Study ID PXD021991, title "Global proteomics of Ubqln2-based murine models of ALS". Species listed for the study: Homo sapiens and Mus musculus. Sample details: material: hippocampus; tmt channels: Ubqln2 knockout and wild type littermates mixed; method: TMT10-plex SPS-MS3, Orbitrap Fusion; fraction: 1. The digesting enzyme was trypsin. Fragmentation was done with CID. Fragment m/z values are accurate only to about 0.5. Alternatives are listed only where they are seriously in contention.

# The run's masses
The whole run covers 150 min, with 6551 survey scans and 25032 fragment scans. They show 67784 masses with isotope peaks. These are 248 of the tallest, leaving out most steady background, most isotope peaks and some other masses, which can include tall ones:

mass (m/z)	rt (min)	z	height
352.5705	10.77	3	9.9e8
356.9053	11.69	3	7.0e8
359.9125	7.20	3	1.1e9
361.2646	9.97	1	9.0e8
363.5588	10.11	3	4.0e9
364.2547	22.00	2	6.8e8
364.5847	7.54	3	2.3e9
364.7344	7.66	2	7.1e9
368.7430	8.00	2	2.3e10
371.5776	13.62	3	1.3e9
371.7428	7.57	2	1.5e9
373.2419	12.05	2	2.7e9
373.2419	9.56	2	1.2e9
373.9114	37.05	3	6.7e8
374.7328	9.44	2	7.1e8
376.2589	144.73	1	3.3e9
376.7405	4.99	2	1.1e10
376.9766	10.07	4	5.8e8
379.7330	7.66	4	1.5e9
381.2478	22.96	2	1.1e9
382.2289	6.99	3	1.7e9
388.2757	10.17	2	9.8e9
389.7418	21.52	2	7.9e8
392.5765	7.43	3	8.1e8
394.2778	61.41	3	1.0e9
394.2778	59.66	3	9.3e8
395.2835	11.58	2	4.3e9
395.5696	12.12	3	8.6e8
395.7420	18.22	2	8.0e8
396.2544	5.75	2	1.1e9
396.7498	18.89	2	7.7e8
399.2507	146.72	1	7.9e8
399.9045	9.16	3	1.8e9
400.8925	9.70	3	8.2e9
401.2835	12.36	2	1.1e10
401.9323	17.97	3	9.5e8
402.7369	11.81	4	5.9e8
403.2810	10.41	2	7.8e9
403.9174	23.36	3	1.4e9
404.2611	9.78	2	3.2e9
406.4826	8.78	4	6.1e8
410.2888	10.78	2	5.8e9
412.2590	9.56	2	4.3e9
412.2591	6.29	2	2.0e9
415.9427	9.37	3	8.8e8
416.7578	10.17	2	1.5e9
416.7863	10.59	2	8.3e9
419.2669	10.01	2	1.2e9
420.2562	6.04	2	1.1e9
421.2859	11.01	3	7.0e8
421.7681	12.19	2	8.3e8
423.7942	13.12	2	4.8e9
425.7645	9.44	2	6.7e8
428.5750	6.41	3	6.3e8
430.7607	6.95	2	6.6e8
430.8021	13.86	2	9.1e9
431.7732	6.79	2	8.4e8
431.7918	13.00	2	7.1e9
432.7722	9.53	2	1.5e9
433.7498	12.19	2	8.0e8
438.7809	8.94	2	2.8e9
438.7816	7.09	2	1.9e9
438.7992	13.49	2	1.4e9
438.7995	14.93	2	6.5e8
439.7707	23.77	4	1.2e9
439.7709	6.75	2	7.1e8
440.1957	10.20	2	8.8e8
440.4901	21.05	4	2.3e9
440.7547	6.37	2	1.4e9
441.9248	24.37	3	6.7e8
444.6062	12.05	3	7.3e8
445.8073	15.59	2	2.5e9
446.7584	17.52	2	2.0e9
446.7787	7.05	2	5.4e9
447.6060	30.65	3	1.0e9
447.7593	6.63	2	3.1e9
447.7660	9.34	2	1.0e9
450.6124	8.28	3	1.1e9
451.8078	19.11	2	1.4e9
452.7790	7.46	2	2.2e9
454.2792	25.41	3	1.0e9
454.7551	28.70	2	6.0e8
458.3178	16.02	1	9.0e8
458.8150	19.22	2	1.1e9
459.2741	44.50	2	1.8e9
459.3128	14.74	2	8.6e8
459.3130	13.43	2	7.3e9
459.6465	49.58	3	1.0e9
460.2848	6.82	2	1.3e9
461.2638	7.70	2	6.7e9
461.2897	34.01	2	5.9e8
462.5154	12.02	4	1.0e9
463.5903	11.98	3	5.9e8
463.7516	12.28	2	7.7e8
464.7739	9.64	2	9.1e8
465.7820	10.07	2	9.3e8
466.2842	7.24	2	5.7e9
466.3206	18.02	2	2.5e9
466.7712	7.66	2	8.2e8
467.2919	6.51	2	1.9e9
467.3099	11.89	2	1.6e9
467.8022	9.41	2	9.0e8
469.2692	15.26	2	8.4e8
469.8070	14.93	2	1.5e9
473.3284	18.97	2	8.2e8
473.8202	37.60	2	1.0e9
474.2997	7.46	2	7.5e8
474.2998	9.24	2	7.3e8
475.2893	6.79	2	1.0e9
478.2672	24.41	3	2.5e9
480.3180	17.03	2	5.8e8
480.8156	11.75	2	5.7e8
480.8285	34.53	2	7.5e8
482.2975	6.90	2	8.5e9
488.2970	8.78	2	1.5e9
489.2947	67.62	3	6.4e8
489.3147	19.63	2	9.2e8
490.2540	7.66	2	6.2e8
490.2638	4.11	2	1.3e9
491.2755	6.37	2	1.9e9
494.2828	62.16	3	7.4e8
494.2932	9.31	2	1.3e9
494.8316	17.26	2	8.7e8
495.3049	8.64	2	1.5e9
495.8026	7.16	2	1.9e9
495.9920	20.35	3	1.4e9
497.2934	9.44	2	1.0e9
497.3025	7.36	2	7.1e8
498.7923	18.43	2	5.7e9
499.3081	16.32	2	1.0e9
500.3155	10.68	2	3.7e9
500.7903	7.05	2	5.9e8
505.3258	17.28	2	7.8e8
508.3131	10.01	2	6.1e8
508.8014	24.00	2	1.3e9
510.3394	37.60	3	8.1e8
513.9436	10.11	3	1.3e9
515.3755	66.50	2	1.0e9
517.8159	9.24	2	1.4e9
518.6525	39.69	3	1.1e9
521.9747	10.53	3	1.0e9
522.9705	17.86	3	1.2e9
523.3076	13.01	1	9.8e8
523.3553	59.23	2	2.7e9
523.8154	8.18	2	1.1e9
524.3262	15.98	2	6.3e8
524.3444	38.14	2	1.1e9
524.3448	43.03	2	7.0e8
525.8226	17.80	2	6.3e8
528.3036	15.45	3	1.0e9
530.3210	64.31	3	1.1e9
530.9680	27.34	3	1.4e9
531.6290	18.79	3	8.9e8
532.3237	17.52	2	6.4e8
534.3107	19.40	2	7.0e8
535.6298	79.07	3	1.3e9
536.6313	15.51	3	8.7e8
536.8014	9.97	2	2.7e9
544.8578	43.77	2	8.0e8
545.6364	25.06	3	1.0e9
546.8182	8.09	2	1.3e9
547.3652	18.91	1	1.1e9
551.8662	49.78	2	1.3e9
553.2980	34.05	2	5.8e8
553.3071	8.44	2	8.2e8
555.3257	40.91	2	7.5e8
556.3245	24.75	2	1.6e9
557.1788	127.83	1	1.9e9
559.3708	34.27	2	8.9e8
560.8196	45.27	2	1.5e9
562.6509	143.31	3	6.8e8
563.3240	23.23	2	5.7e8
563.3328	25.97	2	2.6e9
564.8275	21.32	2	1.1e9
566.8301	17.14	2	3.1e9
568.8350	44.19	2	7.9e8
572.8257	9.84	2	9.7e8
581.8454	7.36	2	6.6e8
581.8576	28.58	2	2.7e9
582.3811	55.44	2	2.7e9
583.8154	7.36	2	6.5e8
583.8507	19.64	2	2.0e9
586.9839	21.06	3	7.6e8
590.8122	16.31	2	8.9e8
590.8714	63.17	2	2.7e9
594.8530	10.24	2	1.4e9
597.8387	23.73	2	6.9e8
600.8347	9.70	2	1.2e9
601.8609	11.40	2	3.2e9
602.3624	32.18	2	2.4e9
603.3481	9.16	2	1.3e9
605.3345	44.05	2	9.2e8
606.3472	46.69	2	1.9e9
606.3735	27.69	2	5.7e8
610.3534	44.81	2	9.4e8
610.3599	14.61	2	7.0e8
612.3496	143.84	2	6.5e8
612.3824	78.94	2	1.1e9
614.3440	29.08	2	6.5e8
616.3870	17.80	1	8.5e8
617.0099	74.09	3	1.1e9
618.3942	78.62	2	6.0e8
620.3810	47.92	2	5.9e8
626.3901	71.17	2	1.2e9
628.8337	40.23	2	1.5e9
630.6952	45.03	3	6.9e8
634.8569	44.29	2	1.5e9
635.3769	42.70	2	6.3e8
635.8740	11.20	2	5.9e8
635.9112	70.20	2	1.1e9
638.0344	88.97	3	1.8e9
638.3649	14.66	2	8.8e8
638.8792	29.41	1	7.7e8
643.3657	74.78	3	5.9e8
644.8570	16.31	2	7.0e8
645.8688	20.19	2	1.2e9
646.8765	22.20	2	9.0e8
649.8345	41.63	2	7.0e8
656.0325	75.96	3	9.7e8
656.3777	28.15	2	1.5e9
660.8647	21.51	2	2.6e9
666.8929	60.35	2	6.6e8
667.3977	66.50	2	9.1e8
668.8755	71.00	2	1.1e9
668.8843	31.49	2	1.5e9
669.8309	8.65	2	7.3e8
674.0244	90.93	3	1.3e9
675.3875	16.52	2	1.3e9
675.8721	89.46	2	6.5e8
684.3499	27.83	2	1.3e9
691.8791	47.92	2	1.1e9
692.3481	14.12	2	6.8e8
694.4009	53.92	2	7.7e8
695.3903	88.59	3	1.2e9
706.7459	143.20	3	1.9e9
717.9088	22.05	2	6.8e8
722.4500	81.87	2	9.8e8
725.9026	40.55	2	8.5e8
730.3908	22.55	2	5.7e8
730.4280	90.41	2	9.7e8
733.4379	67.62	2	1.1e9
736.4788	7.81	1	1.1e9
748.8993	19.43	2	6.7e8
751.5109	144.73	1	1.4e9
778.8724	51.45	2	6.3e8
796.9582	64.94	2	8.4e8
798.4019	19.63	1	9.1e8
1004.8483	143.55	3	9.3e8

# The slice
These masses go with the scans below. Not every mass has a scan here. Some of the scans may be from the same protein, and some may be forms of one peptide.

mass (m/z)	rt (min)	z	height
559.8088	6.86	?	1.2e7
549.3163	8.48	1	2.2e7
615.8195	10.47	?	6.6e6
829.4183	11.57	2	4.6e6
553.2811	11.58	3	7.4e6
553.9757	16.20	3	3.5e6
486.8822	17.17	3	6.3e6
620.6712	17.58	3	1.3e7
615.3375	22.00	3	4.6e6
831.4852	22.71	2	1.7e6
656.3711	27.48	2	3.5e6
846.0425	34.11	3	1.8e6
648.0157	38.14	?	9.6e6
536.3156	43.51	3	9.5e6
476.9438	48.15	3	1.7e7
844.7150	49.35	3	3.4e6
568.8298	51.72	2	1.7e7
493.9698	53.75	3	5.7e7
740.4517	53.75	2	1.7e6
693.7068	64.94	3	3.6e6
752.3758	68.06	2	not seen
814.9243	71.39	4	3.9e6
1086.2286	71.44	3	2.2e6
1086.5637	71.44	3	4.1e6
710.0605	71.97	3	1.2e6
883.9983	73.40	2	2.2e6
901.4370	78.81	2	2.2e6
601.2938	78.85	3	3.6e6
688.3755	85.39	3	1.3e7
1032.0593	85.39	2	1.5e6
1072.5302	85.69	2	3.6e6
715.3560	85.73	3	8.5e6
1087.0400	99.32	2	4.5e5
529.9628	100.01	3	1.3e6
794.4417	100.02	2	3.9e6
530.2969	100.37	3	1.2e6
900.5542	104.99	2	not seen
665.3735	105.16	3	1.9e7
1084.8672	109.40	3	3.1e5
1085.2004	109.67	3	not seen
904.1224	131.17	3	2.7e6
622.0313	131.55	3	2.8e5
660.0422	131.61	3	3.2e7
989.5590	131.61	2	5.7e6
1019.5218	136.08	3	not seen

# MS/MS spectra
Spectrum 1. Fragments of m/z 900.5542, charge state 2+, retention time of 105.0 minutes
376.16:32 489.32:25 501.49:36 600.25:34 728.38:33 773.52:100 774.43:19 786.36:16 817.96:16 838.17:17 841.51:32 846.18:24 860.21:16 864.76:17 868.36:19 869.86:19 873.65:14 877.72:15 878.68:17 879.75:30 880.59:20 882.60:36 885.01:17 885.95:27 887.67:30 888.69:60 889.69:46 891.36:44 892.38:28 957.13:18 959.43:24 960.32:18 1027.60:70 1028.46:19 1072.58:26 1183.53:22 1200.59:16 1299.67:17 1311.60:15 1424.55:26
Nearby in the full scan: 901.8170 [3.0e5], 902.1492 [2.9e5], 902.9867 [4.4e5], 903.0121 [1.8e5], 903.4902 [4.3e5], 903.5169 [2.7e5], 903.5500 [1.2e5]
Matched peaks: 376.16 [y(1)], 489.32 [y(2)], 501.49 [b(3)], 600.25 [b(4)], 728.38 [b(5)], 773.52 [y(5)], 774.43 [y(5) 13C], 841.51 [b(6)], 888.69 [y(6)], 891.36 [parent-H2O^2], 959.43 [y(7)], 960.32 [y(7) 13C], 1027.60 [b(8)], 1028.46 [b(8) 13C], 1072.58 [y(8)], 1200.59 [y(9)], 1299.67 [y(10)], 1311.60 [b(11)], 1424.55 [b(12)]
Candidate: [TMT6plex]-SLAVQLADGQVLK[TMT6plex]
Certainty: 0.99
Source protein: Elongator complex protein 1 (Elp1, Q7TT37)

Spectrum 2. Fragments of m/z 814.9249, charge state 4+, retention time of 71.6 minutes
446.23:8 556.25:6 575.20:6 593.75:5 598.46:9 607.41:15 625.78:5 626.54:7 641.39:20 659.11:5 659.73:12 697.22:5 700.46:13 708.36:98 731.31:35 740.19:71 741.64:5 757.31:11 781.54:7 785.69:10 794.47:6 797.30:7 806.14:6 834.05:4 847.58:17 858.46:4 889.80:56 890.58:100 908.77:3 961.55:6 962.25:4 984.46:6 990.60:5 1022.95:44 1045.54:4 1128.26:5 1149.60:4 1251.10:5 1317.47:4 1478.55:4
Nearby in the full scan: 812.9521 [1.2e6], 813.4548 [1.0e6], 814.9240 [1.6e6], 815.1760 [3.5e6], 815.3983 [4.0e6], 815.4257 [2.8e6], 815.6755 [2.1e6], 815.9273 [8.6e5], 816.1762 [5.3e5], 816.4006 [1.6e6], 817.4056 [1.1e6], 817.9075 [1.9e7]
Matched peaks: 575.20 [b(9)^2], 598.46 [y(14)-H2O^2], 607.41 [y(14)^2], 659.73 [b(11)^2], 700.46 [y(8)], 708.36 [b(12)^2], 731.31 [y(17)-H2O^2 or y(17)-NH3^2], 740.19 [y(17)^2], 757.31 [y(9)], 858.46 [y(10)], 889.80 [b(16)^2], 961.55 [y(22)-H2O^2], 984.46 [y(12)-H2O], 1022.95 [b(19)^2], 1045.54 [y(24)-H2O^2], 1128.26 [b(21)^2], 1149.60 [b(9)], 1478.55 [y(17)]
Candidate: [TMT6plex]-HYPAPEGPAPAPPGPLPPAPNSGTGPSGVAGGR
Certainty: 0.90
Source protein: IQ motif and SEC7 domain-containing protein 2 (Iqsec2, Q5DU25)

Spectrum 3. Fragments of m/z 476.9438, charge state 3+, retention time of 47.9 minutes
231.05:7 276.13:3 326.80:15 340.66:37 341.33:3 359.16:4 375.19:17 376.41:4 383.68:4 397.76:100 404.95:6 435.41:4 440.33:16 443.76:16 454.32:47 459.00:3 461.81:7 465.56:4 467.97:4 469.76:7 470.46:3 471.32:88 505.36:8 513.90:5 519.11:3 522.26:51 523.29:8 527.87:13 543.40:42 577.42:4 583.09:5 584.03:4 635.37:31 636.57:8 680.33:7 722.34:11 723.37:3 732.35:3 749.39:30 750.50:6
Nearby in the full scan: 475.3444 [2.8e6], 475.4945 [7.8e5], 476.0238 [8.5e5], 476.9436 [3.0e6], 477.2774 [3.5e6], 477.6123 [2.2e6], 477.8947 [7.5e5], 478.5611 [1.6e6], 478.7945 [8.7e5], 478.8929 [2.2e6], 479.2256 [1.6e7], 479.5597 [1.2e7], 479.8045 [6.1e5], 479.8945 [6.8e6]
Matched peaks: 276.13 [y(2)], 340.66 [b(4)^2], 359.16 [b(1)], 375.19 [y(3)], 397.76 [b(5)^2], 443.76 [y(7)^2], 454.32 [b(6)^2], 522.26 [y(4)], 523.29 [y(4) 13C], 527.87 [b(7)^2], 543.40 [b(3)], 577.42 [b(8)^2], 635.37 [y(5)], 636.57 [y(5) 13C], 680.33 [b(4)], 732.35 [y(6)-NH3], 749.39 [y(6)], 750.50 [y(6) 13C]
Candidate: [TMT6plex]-EIAHNLFVTR
Certainty: 0.99
Source protein: GDP-D-glucose phosphorylase 1 (Gdpgp1, Q3TLS3)

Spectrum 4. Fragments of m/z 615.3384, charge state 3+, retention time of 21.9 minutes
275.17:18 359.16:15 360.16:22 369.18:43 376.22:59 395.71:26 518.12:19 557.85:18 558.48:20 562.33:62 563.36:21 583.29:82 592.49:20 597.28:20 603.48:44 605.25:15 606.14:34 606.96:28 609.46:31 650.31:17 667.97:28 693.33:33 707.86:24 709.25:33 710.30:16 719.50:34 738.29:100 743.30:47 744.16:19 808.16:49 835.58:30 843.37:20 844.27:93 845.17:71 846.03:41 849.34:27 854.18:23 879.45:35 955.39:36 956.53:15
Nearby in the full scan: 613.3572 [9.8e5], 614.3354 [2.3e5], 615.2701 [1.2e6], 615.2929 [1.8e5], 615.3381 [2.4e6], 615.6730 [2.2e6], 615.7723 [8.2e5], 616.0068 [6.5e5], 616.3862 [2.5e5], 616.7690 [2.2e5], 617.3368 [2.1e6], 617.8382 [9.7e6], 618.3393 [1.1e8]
Matched peaks: 359.16 [b(1)], 369.18 [y(3)], 518.12 [b(9)^2], 609.46 [parent-H2O^3], 650.31 [b(4)], 707.86 [y(14)^2], 738.29 [b(13)^2], 743.30 [y(15)^2], 835.58 [b(15)^2], 879.45 [b(7)]
Candidate: [TMT6plex]-EAGYSAAVGVGQRPPR
Certainty: 0.99
Source protein: IQ motif and SEC7 domain-containing protein 2 (Iqsec2, Q5DU25)

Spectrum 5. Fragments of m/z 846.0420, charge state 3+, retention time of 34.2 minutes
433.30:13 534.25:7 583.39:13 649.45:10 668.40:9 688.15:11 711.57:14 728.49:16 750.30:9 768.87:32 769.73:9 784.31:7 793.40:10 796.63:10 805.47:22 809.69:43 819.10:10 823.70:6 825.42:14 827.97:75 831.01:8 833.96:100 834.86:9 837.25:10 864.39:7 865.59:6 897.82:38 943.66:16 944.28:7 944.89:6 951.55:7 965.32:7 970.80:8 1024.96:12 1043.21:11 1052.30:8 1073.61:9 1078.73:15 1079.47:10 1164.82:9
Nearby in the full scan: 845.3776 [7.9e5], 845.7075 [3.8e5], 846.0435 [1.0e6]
Matched peaks: nothing assigned
Candidate: none found

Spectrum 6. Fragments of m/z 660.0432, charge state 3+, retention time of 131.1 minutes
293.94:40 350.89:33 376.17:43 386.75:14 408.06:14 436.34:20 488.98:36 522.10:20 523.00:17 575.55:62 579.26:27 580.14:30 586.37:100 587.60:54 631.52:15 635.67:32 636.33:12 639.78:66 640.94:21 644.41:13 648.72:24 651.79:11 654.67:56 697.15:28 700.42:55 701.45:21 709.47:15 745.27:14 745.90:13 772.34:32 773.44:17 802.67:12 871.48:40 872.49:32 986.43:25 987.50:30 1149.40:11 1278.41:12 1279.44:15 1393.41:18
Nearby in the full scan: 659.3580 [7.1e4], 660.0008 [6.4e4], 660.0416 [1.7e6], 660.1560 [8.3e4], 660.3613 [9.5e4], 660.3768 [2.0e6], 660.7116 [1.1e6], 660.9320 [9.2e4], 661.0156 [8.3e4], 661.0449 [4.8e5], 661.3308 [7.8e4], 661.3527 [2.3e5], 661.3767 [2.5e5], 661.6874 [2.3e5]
Matched peaks: 350.89 [y(4)^2], 376.17 [y(1)], 386.75 [b(5)^2], 436.34 [b(6)^2], 575.55 [b(8)^2], 586.37 [y(3)], 639.78 [b(9)^2], 651.79 [y(9)-NH3^2 or y(9)-H2O^2], 697.15 [b(10)^2], 700.42 [y(4)], 701.45 [y(4) 13C], 745.27 [b(11)^2], 772.34 [b(5)], 773.44 [b(5) 13C], 871.48 [b(6)], 986.43 [b(7)], 1149.40 [b(8)]
Candidate: [TMT6plex]-LGQMIVDYENPLK[TMT6plex]
Certainty: 0.99
Source protein: Nck-associated protein 1 (Nckap1, P28660)

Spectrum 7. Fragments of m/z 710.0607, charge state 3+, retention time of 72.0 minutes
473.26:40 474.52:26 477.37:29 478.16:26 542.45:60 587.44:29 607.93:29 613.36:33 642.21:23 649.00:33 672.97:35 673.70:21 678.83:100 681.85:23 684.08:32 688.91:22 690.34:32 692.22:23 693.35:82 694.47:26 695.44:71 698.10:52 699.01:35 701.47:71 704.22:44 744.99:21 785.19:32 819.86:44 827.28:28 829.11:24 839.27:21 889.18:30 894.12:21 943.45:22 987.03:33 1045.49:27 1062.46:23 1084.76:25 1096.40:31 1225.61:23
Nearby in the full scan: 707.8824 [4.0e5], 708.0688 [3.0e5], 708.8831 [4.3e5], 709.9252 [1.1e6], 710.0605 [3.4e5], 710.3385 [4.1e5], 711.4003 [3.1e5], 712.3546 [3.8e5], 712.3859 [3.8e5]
Matched peaks: 473.26 [y(2)], 474.52 [b(2)], 542.45 [y(8)^2], 587.44 [y(3)], 649.00 [b(10)-H2O^2], 701.47 [y(4)], 1045.49 [b(7)]
Candidate: [TMT6plex]-MITEFGHPATINNPK[TMT6plex]
Certainty: 0.98
Source protein: WD repeat-containing protein WRAP73 (Wrap73, Q9JM98)

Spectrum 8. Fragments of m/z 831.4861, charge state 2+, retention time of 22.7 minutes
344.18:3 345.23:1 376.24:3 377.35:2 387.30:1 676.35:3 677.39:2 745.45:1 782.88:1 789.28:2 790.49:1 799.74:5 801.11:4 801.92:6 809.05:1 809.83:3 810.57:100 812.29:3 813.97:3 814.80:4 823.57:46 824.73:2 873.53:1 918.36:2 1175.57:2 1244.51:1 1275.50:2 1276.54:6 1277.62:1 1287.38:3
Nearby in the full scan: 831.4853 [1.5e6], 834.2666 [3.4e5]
Matched peaks: 376.24 [y(1)], 676.35 [y(4)]
Candidate: [TMT6plex]-R[Deamidated]TQEQISNVK[TMT6plex]
Certainty: 0.15
Other contenders: [TMT6plex]-RTQ[Deamidated]EQISNVK[TMT6plex], 0.15; [TMT6plex]-RTQEQ[Deamidated]ISNVK[TMT6plex], 0.10
The peaks do not settle the modification site.
Source protein: LIM zinc-binding domain-containing Nebulette (Nebl, Q9DC07), if the peptide is right

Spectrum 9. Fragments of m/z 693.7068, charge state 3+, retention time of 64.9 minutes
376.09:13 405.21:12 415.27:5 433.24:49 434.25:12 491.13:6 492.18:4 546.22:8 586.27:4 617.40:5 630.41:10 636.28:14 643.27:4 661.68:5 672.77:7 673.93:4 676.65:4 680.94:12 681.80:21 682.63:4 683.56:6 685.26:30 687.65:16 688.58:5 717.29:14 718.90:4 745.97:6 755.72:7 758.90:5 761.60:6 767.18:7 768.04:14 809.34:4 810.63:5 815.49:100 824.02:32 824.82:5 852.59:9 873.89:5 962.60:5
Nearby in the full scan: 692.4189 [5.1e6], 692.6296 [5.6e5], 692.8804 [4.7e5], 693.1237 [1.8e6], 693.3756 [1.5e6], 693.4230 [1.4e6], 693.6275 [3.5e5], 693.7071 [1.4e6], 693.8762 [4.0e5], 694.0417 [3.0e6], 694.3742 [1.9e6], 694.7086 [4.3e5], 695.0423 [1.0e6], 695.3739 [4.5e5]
Matched peaks: 376.09 [y(1)], 415.27 [y(2)-H2O], 433.24 [y(2)], 434.25 [y(2) 13C], 546.22 [y(3)], 630.41 [b(4) or y(4)-NH3], 643.27 [b(11)^2], 681.80 [y(11)^2], 687.65 [parent-H2O^3], 717.29 [b(5)], 824.02 [b(14)^2], 852.59 [b(15)^2]
Candidate: [TMT6plex]-AETVSPGEVDAM[Oxidation]TLGK[TMT6plex]
Certainty: 0.90
Source protein: G protein-regulated inducer of neurite outgrowth 1 (Gprin1, Q3UNH4)

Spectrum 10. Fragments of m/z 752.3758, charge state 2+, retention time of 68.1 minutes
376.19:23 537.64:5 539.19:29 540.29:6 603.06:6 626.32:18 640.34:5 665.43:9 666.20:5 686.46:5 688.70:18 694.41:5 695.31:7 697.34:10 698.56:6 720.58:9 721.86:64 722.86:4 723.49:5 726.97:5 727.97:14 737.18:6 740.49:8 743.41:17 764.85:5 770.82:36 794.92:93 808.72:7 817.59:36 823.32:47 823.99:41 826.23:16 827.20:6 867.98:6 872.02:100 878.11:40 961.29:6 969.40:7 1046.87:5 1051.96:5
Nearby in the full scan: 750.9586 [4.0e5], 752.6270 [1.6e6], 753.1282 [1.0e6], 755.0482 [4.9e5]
Matched peaks: nothing assigned
Candidate: no confident match

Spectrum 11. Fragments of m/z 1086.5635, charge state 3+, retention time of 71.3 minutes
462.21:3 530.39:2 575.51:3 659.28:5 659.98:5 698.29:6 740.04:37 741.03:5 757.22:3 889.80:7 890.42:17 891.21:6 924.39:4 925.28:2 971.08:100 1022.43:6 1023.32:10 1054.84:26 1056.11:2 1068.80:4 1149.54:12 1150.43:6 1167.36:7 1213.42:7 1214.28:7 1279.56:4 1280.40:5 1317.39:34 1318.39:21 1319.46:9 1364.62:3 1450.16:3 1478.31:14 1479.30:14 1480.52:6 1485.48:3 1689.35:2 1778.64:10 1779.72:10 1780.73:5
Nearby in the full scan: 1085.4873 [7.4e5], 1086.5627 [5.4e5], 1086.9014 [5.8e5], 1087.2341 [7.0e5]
Matched peaks: 659.28 [b(11)^2], 698.29 [b(4)], 740.04 [y(17)^2], 757.22 [y(9)], 890.42 [b(16)^2], 924.39 [b(6)], 925.28 [b(6) 13C], 1022.43 [b(19)^2], 1054.84 [y(24)^2], 1149.54 [b(9)], 1150.43 [b(9) 13C], 1167.36 [y(27)^2], 1213.42 [y(14)], 1317.39 [b(11)], 1318.39 [b(11) 13C], 1478.31 [y(17)], 1479.30 [y(17) 13C], 1778.64 [b(16)], 1779.72 [b(16) 13C]
Candidate: [TMT6plex]-HYPAPEGPAPAPPGPLPPAPNSGTGPSGVAGGR with an M+1 precursor
Certainty: 0.55
Other contenders: [TMT6plex]-HYPAPEGPAPAPPGPLPPAPN[Deamidated]SGTGPSGVAGGR, 0.15
The 1 Da shift has two readings: isotope or deamidation.
Source protein: IQ motif and SEC7 domain-containing protein 2 (Iqsec2, Q5DU25), if the peptide is right

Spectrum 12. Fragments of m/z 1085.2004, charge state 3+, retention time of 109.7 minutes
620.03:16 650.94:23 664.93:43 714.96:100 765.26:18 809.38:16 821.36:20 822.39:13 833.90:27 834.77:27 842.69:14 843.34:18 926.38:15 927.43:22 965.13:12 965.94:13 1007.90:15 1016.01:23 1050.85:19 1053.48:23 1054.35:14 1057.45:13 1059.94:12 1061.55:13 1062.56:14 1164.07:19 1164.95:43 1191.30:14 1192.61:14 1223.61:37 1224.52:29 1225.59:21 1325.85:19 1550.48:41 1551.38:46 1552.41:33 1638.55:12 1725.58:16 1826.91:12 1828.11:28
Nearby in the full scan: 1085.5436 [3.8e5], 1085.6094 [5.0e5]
Matched peaks: nothing assigned
Candidate: no confident match

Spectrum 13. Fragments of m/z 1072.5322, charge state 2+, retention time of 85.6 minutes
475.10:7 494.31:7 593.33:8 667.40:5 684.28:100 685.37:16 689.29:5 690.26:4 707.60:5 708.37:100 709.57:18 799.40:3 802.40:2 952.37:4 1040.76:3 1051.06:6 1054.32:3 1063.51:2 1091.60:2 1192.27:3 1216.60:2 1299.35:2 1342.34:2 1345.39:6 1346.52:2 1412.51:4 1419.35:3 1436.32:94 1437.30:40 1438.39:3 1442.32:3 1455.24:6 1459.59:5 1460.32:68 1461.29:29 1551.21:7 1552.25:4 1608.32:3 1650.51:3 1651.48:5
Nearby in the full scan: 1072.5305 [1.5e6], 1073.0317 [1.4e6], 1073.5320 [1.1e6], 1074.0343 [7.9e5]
Matched peaks: 494.31 [b(2)], 593.33 [b(3)], 684.28 [y(6)], 685.37 [y(6) 13C], 708.37 [b(4)], 799.40 [y(7)], 952.37 [b(6)], 1063.51 [parent-H2O^2], 1192.27 [y(10)], 1216.60 [b(8)], 1345.39 [b(9)], 1346.52 [b(9) 13C], 1436.32 [y(12)], 1437.30 [y(12) 13C], 1460.32 [b(10)], 1461.29 [b(10) 13C], 1650.51 [y(14)]
Candidate: [TMT6plex]-TYVDPFTYEDPNQAVR
Certainty: 0.99
Source protein: Ephrin type-A receptor 4 (Epha4, Q03137)

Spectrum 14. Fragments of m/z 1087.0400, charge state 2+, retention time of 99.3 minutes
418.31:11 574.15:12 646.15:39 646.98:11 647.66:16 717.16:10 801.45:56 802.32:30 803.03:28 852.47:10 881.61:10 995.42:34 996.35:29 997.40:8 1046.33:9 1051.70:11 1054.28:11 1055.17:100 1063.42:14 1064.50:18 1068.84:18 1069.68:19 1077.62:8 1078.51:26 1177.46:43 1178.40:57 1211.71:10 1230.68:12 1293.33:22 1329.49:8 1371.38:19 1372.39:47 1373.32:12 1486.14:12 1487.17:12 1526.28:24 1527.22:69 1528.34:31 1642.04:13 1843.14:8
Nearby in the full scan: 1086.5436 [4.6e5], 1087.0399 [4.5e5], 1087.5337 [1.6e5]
Matched peaks: 418.31 [b(2)], 574.15 [y(5)], 646.15 [b(4)], 646.98 [b(4) 13C], 717.16 [b(5)], 801.45 [y(7)], 802.32 [y(7) 13C], 852.47 [a(6)], 995.42 [b(7)], 1046.33 [y(9)-NH3], 1063.42 [y(9)], 1077.62 [parent-H2O^2], 1177.46 [y(10)], 1371.38 [b(10)]
Candidate: [TMT6plex]-TSIDAYDNFDNISLAQR with an M+1 precursor
Certainty: 0.50
Other contenders: [TMT6plex]-TSIDAYDN[Deamidated]FDNISLAQR, 0.30
Source protein: Clathrin heavy chain 1 (Cltc, Q68FD5), if the peptide is right

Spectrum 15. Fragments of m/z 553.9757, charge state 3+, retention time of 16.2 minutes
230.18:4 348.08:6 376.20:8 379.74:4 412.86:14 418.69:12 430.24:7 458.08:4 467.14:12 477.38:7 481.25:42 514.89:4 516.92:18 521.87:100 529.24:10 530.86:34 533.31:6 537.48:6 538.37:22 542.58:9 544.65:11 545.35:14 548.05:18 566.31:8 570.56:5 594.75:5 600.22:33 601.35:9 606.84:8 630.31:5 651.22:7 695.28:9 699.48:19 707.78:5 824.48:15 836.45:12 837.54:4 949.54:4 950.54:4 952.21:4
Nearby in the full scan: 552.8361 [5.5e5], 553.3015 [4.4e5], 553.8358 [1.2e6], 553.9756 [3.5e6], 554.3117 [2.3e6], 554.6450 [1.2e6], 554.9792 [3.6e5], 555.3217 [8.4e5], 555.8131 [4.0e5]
Matched peaks: 412.86 [b(5)^2], 418.69 [y(8)^2], 430.24 [b(2)], 481.25 [b(6)^2], 521.87 [b(7)-H2O^2], 529.24 [y(5)], 530.86 [b(7)^2], 548.05 [parent-H2O^3], 566.31 [b(8)^2], 594.75 [b(9)^2], 600.22 [y(6)], 601.35 [y(6) 13C], 606.84 [y(11)-H2O^2], 651.22 [b(10)^2], 695.28 [b(4)], 699.48 [y(7)], 707.78 [b(11)^2], 824.48 [b(5)], 836.45 [y(8)], 837.54 [y(8) 13C]
Candidate: [TMT6plex]-AEQHEHVAGLLAR
Certainty: 0.99
Source protein: Death-associated protein kinase 1 (Dapk1, Q80YE7)

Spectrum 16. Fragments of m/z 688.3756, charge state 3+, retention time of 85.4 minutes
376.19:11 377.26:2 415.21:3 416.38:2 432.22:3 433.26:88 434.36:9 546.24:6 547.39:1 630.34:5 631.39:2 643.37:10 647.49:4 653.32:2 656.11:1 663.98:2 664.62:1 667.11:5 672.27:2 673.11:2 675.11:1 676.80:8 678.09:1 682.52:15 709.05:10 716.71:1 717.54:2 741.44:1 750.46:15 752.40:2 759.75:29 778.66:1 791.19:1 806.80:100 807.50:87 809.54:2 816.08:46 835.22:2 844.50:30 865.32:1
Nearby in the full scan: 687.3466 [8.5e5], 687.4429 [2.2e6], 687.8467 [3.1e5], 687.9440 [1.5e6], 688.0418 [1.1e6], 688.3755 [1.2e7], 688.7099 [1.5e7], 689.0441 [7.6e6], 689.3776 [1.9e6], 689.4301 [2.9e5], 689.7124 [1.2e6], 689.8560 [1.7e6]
Against scan 9, the neutral mass is about 15.99 Da lighter. Shared peaks include scan 9's b(11)^2, y(1), y(2) and y(3). Shifted by that mass, divided by the ion's charge: that scan's b(14)^2 to 816.08, b(15)^2 to 844.50.
Matched peaks: 376.19 [y(1)], 377.26 [y(1) 13C], 415.21 [y(2)-H2O], 433.26 [y(2)], 434.36 [y(2) 13C], 546.24 [y(3)], 547.39 [y(3) 13C], 643.37 [b(11)^2], 647.49 [y(4)], 682.52 [parent-H2O^3], 709.05 [b(12)^2], 750.46 [b(13)-H2O^2], 759.75 [b(13)^2], 806.80 [b(14)-H2O^2], 816.08 [b(14)^2], 844.50 [b(15)^2]
Candidate: [TMT6plex]-AETVSPGEVDAMTLGK[TMT6plex]
Certainty: 0.90
Source protein: G protein-regulated inducer of neurite outgrowth 1 (Gprin1, Q3UNH4)

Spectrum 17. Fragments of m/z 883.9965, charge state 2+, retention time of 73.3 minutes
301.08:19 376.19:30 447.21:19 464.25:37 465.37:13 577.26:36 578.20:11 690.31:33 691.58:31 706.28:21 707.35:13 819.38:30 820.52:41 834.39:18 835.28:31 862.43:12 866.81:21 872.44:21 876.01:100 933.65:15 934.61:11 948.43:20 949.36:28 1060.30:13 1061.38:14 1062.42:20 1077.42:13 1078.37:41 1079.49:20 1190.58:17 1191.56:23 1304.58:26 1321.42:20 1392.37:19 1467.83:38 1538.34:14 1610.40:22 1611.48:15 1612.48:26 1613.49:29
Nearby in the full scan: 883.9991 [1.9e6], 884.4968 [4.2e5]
Matched peaks: 301.08 [b(1)], 376.19 [y(1)], 447.21 [y(2)], 464.25 [b(2)], 465.37 [b(2) 13C], 577.26 [b(3)], 578.20 [b(3) 13C], 690.31 [b(4)], 706.28 [y(4)], 707.35 [y(4) 13C], 819.38 [b(5)], 834.39 [y(6)], 948.43 [y(7)], 1061.38 [b(8)], 1077.42 [y(8)], 1190.58 [y(9)]
Candidate: [TMT6plex]-AYLLENGAC[Carbamidomethyl]VAK[TMT6plex]
Certainty: 0.99
Source protein: Regulating synaptic membrane exocytosis protein 3 (Rims3, Q80U57)

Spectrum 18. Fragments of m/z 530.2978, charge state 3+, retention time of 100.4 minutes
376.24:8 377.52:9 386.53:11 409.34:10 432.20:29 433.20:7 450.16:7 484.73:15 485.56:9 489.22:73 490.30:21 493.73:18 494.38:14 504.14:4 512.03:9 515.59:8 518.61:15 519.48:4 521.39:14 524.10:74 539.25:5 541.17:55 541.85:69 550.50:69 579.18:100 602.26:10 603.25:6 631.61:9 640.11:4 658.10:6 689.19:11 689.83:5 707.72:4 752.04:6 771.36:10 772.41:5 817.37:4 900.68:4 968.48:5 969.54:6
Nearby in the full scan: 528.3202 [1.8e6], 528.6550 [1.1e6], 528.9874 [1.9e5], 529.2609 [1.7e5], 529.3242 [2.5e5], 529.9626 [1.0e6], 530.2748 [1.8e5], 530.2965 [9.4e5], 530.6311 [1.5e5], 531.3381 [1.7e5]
Matched peaks: 409.34 [y(7)^2], 432.20 [y(3)], 433.20 [y(3) 13C], 450.16 [b(6)^2], 484.73 [b(7)-H2O^2], 489.22 [y(4)], 490.30 [y(4) 13C], 493.73 [b(7)^2], 524.10 [parent-H2O^3], 541.17 [b(8)-H2O^2], 550.50 [b(8)^2], 579.18 [b(9)^2], 602.26 [y(5)], 689.19 [y(6)], 771.36 [b(5)], 772.41 [b(5) 13C], 817.37 [y(7)], 968.48 [b(7)-H2O], 969.54 [b(7)-NH3]
Candidate: [TMT6plex]-LDISIQSLGPC[Carbamidomethyl]R with an M+1 precursor
Certainty: 0.99
Source protein: Agrin (Agrn, A2ASQ1)

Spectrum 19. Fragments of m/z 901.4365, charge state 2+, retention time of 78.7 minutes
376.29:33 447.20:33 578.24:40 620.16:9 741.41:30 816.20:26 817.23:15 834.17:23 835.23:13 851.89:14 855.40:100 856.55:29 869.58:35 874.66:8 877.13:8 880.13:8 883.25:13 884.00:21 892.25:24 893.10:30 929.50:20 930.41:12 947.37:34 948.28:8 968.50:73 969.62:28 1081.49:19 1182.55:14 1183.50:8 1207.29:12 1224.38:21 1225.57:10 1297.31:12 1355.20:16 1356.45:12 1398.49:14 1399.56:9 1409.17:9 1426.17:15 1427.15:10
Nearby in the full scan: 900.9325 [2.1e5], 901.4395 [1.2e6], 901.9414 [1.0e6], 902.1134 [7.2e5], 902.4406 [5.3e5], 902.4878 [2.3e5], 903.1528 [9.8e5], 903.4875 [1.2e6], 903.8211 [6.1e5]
Matched peaks: 376.29 [y(1)], 447.20 [y(2)], 578.24 [y(3)], 620.16 [b(5)], 741.41 [y(4)], 816.20 [b(7)-H2O], 834.17 [b(7)], 835.23 [b(7) 13C], 855.40 [y(5)], 856.55 [y(5) 13C], 892.25 [parent-H2O^2], 947.37 [b(8)], 948.28 [b(8) 13C], 968.50 [y(6)], 969.62 [y(6) 13C], 1081.49 [y(7)], 1182.55 [y(8)], 1183.50 [y(8) 13C], 1207.29 [b(10)-NH3], 1224.38 [b(10)], 1225.57 [b(10) 13C], 1355.20 [b(11)], 1398.49 [y(10)], 1399.56 [y(10) 13C]
Candidate: NC[Carbamidomethyl]ETDTLINYMAK[TMT6plex]
Certainty: 0.99
Source protein: SEC24 homolog C, COPII coat complex component (Sec24c, G3X972)

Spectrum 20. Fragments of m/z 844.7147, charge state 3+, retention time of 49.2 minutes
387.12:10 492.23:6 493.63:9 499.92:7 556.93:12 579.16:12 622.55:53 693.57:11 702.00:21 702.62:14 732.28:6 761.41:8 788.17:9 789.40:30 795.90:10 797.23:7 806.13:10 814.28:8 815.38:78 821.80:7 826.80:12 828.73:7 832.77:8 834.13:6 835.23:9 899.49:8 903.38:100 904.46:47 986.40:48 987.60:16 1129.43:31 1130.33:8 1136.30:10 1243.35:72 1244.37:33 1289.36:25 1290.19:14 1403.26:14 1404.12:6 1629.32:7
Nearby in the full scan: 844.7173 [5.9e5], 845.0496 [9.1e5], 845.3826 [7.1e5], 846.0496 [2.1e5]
Matched peaks: 492.23 [b(2)], 493.63 [y(8)^2], 499.92 [y(4)], 579.16 [b(3)], 622.55 [y(10)^2], 702.00 [y(11)^2], 761.41 [a(5)], 788.17 [y(6)], 789.40 [b(5)], 806.13 [y(13)-H2O^2], 815.38 [y(13)^2], 903.38 [b(6)], 904.46 [b(6) 13C], 986.40 [y(8)], 987.60 [y(8) 13C], 1129.43 [b(8)], 1130.33 [b(8) 13C], 1136.30 [b(17)^2], 1243.35 [y(10)], 1244.37 [y(10) 13C], 1289.36 [b(9)], 1290.19 [b(9) 13C], 1403.26 [y(11)], 1404.12 [y(11) 13C], 1629.32 [y(13)]
Candidate: [TMT6plex]-DFSPINPEC[Carbamidomethyl]PC[Carbamidomethyl]PTC[Carbamidomethyl]QTHSR
Certainty: 0.99
Source protein: Queuine tRNA-ribosyltransferase catalytic subunit 1 (Qtrt1, Q9JMA2)

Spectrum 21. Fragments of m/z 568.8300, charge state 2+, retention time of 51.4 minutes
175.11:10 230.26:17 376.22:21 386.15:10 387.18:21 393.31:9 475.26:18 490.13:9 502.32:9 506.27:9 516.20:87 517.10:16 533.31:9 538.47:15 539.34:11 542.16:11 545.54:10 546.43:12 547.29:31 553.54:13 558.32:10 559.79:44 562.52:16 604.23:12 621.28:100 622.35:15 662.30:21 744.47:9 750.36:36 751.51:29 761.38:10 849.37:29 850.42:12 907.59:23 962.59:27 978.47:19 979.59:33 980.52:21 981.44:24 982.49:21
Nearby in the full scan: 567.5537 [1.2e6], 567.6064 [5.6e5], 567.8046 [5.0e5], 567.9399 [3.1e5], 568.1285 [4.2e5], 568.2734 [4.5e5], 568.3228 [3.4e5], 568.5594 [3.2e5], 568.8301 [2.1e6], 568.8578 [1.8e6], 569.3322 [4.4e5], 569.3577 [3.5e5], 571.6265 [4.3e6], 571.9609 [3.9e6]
Matched peaks: 175.11 [y(1)], 387.18 [y(3)], 393.31 [b(1)], 506.27 [b(2)], 516.20 [y(4)], 517.10 [y(4) 13C], 559.79 [parent-H2O^2], 621.28 [b(3)], 622.35 [b(3) 13C], 744.47 [y(6)], 750.36 [b(4)], 849.37 [b(5)], 850.42 [b(5) 13C], 962.59 [b(6)]
Candidate: [TMT6plex]-YIDEVIR
Certainty: 0.98
Source protein: Voltage-dependent calcium channel subunit alpha-2/delta-2 (Cacna2d2, Q6PHS9)

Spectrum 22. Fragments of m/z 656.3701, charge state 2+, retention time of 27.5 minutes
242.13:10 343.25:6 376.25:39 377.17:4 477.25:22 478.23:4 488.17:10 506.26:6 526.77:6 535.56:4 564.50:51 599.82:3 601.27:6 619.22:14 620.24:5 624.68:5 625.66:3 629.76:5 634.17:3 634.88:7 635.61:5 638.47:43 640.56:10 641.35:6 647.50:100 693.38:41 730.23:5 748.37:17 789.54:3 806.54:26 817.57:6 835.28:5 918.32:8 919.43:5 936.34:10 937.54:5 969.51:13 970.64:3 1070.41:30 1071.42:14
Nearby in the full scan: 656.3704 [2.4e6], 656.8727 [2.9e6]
Matched peaks: nothing assigned
Candidate: no peptide assigned

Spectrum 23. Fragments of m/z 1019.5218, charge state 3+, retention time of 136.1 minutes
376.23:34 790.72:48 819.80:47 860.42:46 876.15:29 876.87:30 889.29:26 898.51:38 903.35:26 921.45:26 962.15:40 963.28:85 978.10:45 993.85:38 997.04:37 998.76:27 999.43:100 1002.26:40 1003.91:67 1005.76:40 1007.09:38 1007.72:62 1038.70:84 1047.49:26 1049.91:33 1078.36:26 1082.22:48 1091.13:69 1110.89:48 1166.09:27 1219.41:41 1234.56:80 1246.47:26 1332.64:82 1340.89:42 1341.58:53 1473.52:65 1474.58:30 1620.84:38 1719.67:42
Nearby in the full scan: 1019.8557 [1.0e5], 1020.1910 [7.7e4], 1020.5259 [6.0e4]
Matched peaks: 376.23 [y(1)], 860.42 [b(14)^2], 876.15 [y(7)], 903.35 [y(17)-NH3^2 or y(17)-H2O^2], 963.28 [y(8)], 997.04 [b(17)^2], 1047.49 [b(18)^2], 1091.13 [b(19)^2], 1219.41 [y(23)^2], 1234.56 [b(9)], 1341.58 [b(25)^2], 1473.52 [b(12)], 1474.58 [b(12) 13C], 1620.84 [b(13)], 1719.67 [b(14)]
Candidate: [TMT6plex]-VYQAVTDDLPAAFVDGTTSGGDGDVK[TMT6plex]
Certainty: 0.90
Source protein: Repulsive guidance molecule B (Rgmb, Q7TQ33)

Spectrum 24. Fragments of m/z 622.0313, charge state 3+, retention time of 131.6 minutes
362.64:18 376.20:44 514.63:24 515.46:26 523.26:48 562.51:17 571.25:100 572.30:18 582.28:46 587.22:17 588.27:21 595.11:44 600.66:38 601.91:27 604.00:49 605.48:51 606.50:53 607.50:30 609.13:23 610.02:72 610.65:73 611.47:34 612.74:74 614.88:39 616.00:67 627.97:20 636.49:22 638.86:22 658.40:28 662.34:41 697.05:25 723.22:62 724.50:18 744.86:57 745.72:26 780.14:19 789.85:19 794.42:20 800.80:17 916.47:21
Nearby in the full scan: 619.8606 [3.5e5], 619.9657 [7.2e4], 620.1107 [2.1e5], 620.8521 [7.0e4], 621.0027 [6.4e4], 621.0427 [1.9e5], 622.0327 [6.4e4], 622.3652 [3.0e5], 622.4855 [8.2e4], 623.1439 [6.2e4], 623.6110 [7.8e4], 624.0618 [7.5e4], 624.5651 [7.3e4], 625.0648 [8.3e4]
Matched peaks: 376.20 [y(1)], 514.63 [b(7)^2], 523.26 [y(2)], 562.51 [b(8)-H2O^2], 571.25 [b(8)^2], 614.88 [b(9)^2], 616.00 [parent-H2O^3], 636.49 [y(3)], 662.34 [b(10)-H2O^2], 723.22 [y(4)], 744.86 [b(11)^2], 789.85 [y(11)^2]
Candidate: [TMT6plex]-GWLTINNISLM[Oxidation]K[TMT6plex]
Certainty: 0.99
Source protein: Dynamin-2 (Dnm2, P39054)

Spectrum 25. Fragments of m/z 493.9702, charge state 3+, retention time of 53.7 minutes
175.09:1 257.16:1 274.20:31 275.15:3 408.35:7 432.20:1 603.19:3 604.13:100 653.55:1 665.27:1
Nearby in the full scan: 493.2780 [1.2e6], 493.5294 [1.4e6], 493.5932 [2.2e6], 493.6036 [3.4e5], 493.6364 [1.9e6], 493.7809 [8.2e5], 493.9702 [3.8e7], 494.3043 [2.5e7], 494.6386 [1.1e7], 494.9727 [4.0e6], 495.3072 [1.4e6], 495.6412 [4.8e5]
Matched peaks: 175.09 [y(1)], 274.20 [y(2)], 408.35 [b(3)^2], 604.13 [b(6)^2], 665.27 [y(5)]
Candidate: [TMT6plex]-K[TMT6plex]IDLYDVR
Certainty: 0.90
Source protein: Voltage-dependent calcium channel subunit alpha-2/delta-2 (Cacna2d2, Q6PHS9) (or a close relative)

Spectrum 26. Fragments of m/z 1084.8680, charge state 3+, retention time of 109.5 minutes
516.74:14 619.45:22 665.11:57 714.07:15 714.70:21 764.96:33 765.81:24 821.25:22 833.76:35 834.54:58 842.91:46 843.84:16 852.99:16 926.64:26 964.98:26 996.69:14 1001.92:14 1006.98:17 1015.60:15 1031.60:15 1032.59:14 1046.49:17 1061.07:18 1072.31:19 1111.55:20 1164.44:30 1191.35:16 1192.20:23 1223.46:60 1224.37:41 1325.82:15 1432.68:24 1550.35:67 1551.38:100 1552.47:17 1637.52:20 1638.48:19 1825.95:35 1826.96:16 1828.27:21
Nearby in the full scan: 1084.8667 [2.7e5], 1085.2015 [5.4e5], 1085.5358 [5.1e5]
Matched peaks: 665.11 [b(9)^2], 714.70 [b(10)^2], 764.96 [b(11)^2], 821.25 [b(5)], 842.91 [b(13)-H2O^2], 926.64 [y(8)], 964.98 [b(15)^2], 1015.60 [b(16)^2], 1031.60 [y(19)^2], 1111.55 [y(20)^2], 1164.44 [b(19)^2], 1191.35 [b(8)], 1223.46 [y(11)], 1224.37 [y(11) 13C], 1432.68 [y(26)^2], 1637.52 [y(15)], 1638.48 [y(15) 13C], 1825.95 [y(17)], 1826.96 [y(17) 13C]
Candidate: [TMT6plex]-C[Carbamidomethyl]PSSC[Carbamidomethyl]PLC[Carbamidomethyl]HVTSSPETPAEPVLLEVTR
Certainty: 0.90
Source protein: Astrotactin-1 (Astn1, Q61137)

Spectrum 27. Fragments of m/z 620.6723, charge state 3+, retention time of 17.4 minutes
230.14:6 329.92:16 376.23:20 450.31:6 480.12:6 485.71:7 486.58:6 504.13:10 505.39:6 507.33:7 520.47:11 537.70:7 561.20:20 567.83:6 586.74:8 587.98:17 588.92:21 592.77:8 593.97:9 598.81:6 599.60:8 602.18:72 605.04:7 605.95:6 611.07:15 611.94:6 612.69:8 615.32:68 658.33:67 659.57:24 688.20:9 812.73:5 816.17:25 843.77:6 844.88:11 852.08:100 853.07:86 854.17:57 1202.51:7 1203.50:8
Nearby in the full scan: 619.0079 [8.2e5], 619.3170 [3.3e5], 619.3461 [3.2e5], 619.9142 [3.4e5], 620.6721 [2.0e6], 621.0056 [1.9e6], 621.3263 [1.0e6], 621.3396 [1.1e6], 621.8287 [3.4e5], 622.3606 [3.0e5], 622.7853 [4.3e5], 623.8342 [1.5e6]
Matched peaks: 329.92 [y(5)^2], 376.23 [y(1)], 504.13 [y(3)], 537.70 [b(8)^2], 561.20 [y(4)], 592.77 [b(9)-H2O^2], 602.18 [b(9)^2], 658.33 [y(5)], 688.20 [b(4)-NH3], 1202.51 [b(9)]
Candidate: [TMT6plex]-GMMRPNASQPGGAK[TMT6plex]
Certainty: 0.90
Source protein: IQ motif and SEC7 domain-containing protein 2 (Iqsec2, Q5DU25)

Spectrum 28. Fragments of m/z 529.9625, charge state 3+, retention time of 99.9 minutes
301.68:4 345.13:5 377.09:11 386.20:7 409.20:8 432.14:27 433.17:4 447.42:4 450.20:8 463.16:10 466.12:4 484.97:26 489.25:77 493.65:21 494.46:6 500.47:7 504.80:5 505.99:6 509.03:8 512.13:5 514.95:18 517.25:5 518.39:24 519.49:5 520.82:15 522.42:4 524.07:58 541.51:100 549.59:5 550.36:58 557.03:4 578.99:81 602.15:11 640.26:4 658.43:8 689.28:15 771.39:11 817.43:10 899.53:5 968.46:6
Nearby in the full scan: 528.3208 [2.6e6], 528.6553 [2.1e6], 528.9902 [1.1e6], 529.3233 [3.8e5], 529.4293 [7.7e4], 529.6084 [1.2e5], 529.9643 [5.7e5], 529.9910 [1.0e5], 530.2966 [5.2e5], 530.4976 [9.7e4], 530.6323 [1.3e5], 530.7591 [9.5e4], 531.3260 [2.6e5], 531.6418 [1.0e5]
Matched peaks: 301.68 [y(5)^2], 345.13 [y(6)^2], 409.20 [y(7)^2], 432.14 [y(3)], 433.17 [y(3) 13C], 450.20 [b(6)^2], 484.97 [b(7)-H2O^2], 489.25 [y(4)], 493.65 [b(7)^2], 524.07 [parent-H2O^3], 541.51 [b(8)-H2O^2], 550.36 [b(8)^2], 578.99 [b(9)^2], 602.15 [y(5)], 640.26 [b(4)-H2O], 658.43 [b(4)], 689.28 [y(6)], 771.39 [b(5)], 817.43 [y(7)], 899.53 [b(6)], 968.46 [b(7)-H2O]
Candidate: [TMT6plex]-LDISIQSLGPC[Carbamidomethyl]R
Certainty: 0.99
Source protein: Agrin (Agrn, A2ASQ1)

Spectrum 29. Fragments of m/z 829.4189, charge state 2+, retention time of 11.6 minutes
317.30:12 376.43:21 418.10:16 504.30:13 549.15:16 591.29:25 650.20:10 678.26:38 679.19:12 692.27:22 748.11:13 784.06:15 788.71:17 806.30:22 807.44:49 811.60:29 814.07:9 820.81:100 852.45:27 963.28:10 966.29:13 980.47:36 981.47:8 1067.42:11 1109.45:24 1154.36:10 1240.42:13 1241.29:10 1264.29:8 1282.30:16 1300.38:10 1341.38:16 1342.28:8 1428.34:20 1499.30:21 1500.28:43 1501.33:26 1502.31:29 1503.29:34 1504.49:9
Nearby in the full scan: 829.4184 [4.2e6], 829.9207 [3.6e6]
Matched peaks: 317.30 [b(1)], 376.43 [y(1)], 418.10 [b(2)], 504.30 [y(2)], 549.15 [b(3)], 591.29 [y(3)], 650.20 [a(4)], 678.26 [b(4)], 679.19 [b(4) 13C], 692.27 [y(4)], 806.30 [b(5)], 820.81 [parent-H2O^2], 852.45 [y(5)], 966.29 [b(6)], 980.47 [y(6)], 981.47 [y(6) 13C], 1067.42 [b(7)], 1109.45 [y(7)], 1154.36 [b(8)], 1240.42 [y(8)], 1241.29 [y(8) 13C], 1282.30 [b(9)], 1341.38 [y(9)], 1342.28 [y(9) 13C]
Candidate: [TMT6plex]-STMEQC[Carbamidomethyl]TSQK[TMT6plex]
Certainty: 0.99
Source protein: WASH complex subunit 5 (Washc5, Q8C2E7)

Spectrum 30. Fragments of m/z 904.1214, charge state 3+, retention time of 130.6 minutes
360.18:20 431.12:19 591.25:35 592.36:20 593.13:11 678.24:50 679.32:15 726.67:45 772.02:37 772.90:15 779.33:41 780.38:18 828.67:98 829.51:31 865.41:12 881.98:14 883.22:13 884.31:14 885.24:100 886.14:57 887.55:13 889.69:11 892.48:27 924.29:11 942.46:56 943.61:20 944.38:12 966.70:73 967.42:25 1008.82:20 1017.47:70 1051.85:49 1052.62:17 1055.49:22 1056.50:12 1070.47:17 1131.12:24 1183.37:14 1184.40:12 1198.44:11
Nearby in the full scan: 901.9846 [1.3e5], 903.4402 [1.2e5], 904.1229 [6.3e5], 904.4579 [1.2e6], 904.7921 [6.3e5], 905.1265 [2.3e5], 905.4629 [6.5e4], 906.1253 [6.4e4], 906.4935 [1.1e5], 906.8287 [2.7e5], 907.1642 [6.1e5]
Matched peaks: 360.18 [y(3)], 431.12 [y(4)], 591.25 [y(5)], 678.24 [y(6)], 679.32 [y(6) 13C], 772.02 [b(12)^2], 779.33 [y(7)], 780.38 [y(7) 13C], 828.67 [b(13)^2], 885.24 [b(14)^2], 924.29 [y(8)-H2O], 942.46 [y(8)], 943.61 [y(8) 13C], 966.70 [b(15)^2], 1017.47 [b(16)^2], 1051.85 [b(17)-H2O^2], 1055.49 [y(9)], 1056.50 [y(9) 13C], 1070.47 [b(8)]
Candidate: [TMT6plex]-LNEENGALLQC[Carbamidomethyl]ALLYTSC[Carbamidomethyl]AGQR
Certainty: 0.99
Source protein: SEC24 homolog C, COPII coat complex component (Sec24c, G3X972)

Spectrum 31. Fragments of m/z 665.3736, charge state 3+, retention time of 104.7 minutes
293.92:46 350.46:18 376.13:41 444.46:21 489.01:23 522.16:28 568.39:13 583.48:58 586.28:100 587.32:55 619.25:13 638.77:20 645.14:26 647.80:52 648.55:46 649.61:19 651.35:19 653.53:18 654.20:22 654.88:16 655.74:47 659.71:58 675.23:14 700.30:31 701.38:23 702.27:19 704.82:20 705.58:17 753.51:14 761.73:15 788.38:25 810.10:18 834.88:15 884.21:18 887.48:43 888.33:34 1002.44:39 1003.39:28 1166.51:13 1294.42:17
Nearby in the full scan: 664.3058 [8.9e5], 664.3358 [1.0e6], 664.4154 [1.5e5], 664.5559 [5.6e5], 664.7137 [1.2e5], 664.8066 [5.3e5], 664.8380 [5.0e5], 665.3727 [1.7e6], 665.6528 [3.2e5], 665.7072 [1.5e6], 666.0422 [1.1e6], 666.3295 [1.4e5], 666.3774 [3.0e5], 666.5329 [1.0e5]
Against scan 6, the neutral mass is about 15.99 Da heavier. Shared peaks include scan 6's y(1), y(3) and y(4). Shifted by that mass, divided by the ion's charge: that scan's b(5) to 788.38, b(6) to 887.48, b(6)^2 to 444.46, b(7) to 1002.44, b(8)^2 to 583.48.
Matched peaks: 293.92 [y(3)^2], 376.13 [y(1)], 444.46 [b(6)^2], 568.39 [y(3)-H2O], 583.48 [b(8)^2], 586.28 [y(3)], 638.77 [b(9)-H2O^2], 647.80 [b(9)^2], 651.35 [y(9)-H2O^2], 675.23 [b(4)], 700.30 [y(4)], 704.82 [b(10)^2], 753.51 [b(11)^2], 788.38 [b(5)], 810.10 [b(12)^2], 887.48 [b(6)], 1002.44 [b(7)], 1003.39 [b(7) 13C], 1294.42 [b(9)]
Candidate: [TMT6plex]-LGQM[Oxidation]IVDYENPLK[TMT6plex]
Certainty: 0.99
Source protein: Nck-associated protein 1 (Nckap1, P28660)

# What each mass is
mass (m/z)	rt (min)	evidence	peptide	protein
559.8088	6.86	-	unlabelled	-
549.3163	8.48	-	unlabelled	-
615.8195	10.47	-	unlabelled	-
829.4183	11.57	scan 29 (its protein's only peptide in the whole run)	[TMT6plex]-STMEQC[Carbamidomethyl]TSQK[TMT6plex]	Washc5 (rests on one peptide)
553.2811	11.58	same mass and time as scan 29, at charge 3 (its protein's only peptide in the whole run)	[TMT6plex]-STMEQC[Carbamidomethyl]TSQK[TMT6plex]	Washc5 (rests on one peptide)
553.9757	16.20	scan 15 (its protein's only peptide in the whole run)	[TMT6plex]-AEQHEHVAGLLAR	Dapk1 (rests on one peptide)
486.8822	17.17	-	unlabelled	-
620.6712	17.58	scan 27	[TMT6plex]-GMMRPNASQPGGAK[TMT6plex]	Iqsec2
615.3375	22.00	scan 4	[TMT6plex]-EAGYSAAVGVGQRPPR	Iqsec2
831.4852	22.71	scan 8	[TMT6plex]-R[Deamidated]TQEQISNVK[TMT6plex] (only a guess)	Nebl, if the peptide is right
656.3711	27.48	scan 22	unlabelled	-
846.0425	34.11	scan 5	unlabelled	-
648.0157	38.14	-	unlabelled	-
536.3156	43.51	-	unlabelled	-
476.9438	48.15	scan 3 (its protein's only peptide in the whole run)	[TMT6plex]-EIAHNLFVTR	Gdpgp1 (rests on one peptide)
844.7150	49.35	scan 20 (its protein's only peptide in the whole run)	[TMT6plex]-DFSPINPEC[Carbamidomethyl]PC[Carbamidomethyl]PTC[Carbamidomethyl]QTHSR	Qtrt1 (rests on one peptide)
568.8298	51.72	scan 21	[TMT6plex]-YIDEVIR	Cacna2d2
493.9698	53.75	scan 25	[TMT6plex]-K[TMT6plex]IDLYDVR	Cacna2d2 (or a close relative)
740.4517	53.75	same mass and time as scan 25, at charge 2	[TMT6plex]-K[TMT6plex]IDLYDVR	Cacna2d2 (or a close relative)
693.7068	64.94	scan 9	[TMT6plex]-AETVSPGEVDAM[Oxidation]TLGK[TMT6plex]	Gprin1
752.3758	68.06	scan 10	unlabelled	-
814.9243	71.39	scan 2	[TMT6plex]-HYPAPEGPAPAPPGPLPPAPNSGTGPSGVAGGR	Iqsec2
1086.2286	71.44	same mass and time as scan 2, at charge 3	[TMT6plex]-HYPAPEGPAPAPPGPLPPAPNSGTGPSGVAGGR	Iqsec2
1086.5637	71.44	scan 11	[TMT6plex]-HYPAPEGPAPAPPGPLPPAPNSGTGPSGVAGGR with an M+1 precursor (uncertain)	Iqsec2, if the peptide is right
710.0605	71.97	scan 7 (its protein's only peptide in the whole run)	[TMT6plex]-MITEFGHPATINNPK[TMT6plex]	Wrap73 (rests on one peptide)
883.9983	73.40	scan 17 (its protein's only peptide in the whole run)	[TMT6plex]-AYLLENGAC[Carbamidomethyl]VAK[TMT6plex]	Rims3 (rests on one peptide)
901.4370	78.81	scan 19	NC[Carbamidomethyl]ETDTLINYMAK[TMT6plex]	Sec24c
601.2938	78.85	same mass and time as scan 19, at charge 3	NC[Carbamidomethyl]ETDTLINYMAK[TMT6plex]	Sec24c
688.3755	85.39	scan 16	[TMT6plex]-AETVSPGEVDAMTLGK[TMT6plex]	Gprin1
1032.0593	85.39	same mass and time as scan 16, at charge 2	[TMT6plex]-AETVSPGEVDAMTLGK[TMT6plex]	Gprin1
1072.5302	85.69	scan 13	[TMT6plex]-TYVDPFTYEDPNQAVR	Epha4
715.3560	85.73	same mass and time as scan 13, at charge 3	[TMT6plex]-TYVDPFTYEDPNQAVR	Epha4
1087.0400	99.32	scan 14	[TMT6plex]-TSIDAYDNFDNISLAQR with an M+1 precursor (only a guess)	Cltc, if the peptide is right
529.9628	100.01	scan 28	[TMT6plex]-LDISIQSLGPC[Carbamidomethyl]R	Agrn
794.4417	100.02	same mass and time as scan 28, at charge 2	[TMT6plex]-LDISIQSLGPC[Carbamidomethyl]R	Agrn
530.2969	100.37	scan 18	[TMT6plex]-LDISIQSLGPC[Carbamidomethyl]R with an M+1 precursor	Agrn
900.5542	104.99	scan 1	[TMT6plex]-SLAVQLADGQVLK[TMT6plex]	Elp1
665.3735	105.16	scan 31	[TMT6plex]-LGQM[Oxidation]IVDYENPLK[TMT6plex]	Nckap1
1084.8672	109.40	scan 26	[TMT6plex]-C[Carbamidomethyl]PSSC[Carbamidomethyl]PLC[Carbamidomethyl]HVTSSPETPAEPVLLEVTR	Astn1
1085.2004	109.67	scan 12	unlabelled	-
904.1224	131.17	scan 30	[TMT6plex]-LNEENGALLQC[Carbamidomethyl]ALLYTSC[Carbamidomethyl]AGQR	Sec24c
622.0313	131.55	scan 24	[TMT6plex]-GWLTINNISLM[Oxidation]K[TMT6plex]	Dnm2
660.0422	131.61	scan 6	[TMT6plex]-LGQMIVDYENPLK[TMT6plex]	Nckap1
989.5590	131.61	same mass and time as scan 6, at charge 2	[TMT6plex]-LGQMIVDYENPLK[TMT6plex]	Nckap1
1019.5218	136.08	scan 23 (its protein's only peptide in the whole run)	[TMT6plex]-VYQAVTDDLPAAFVDGTTSGGDGDVK[TMT6plex]	Rgmb (rests on one peptide)

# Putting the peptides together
- Scans 2, 4 and 27: 3 peptides of IQ motif and SEC7 domain-containing protein 2 (Iqsec2, Q5DU25). These scans cover residues 185-200, 637-669 and 1090-1103 of its 1478 residues. Scan 11 may belong here too.
- Scans 19 and 30: 2 peptides of SEC24 homolog C, COPII coat complex component (Sec24c, G3X972). These scans cover residues 801-822 and 843-855 of its 1096 residues.
- Scans 21 and 25: 2 peptides of Voltage-dependent calcium channel subunit alpha-2/delta-2 (Cacna2d2, Q6PHS9). These scans cover residues 273-280 and 620-626 of its 1154 residues. 1 of the peptides could also come from a close relative.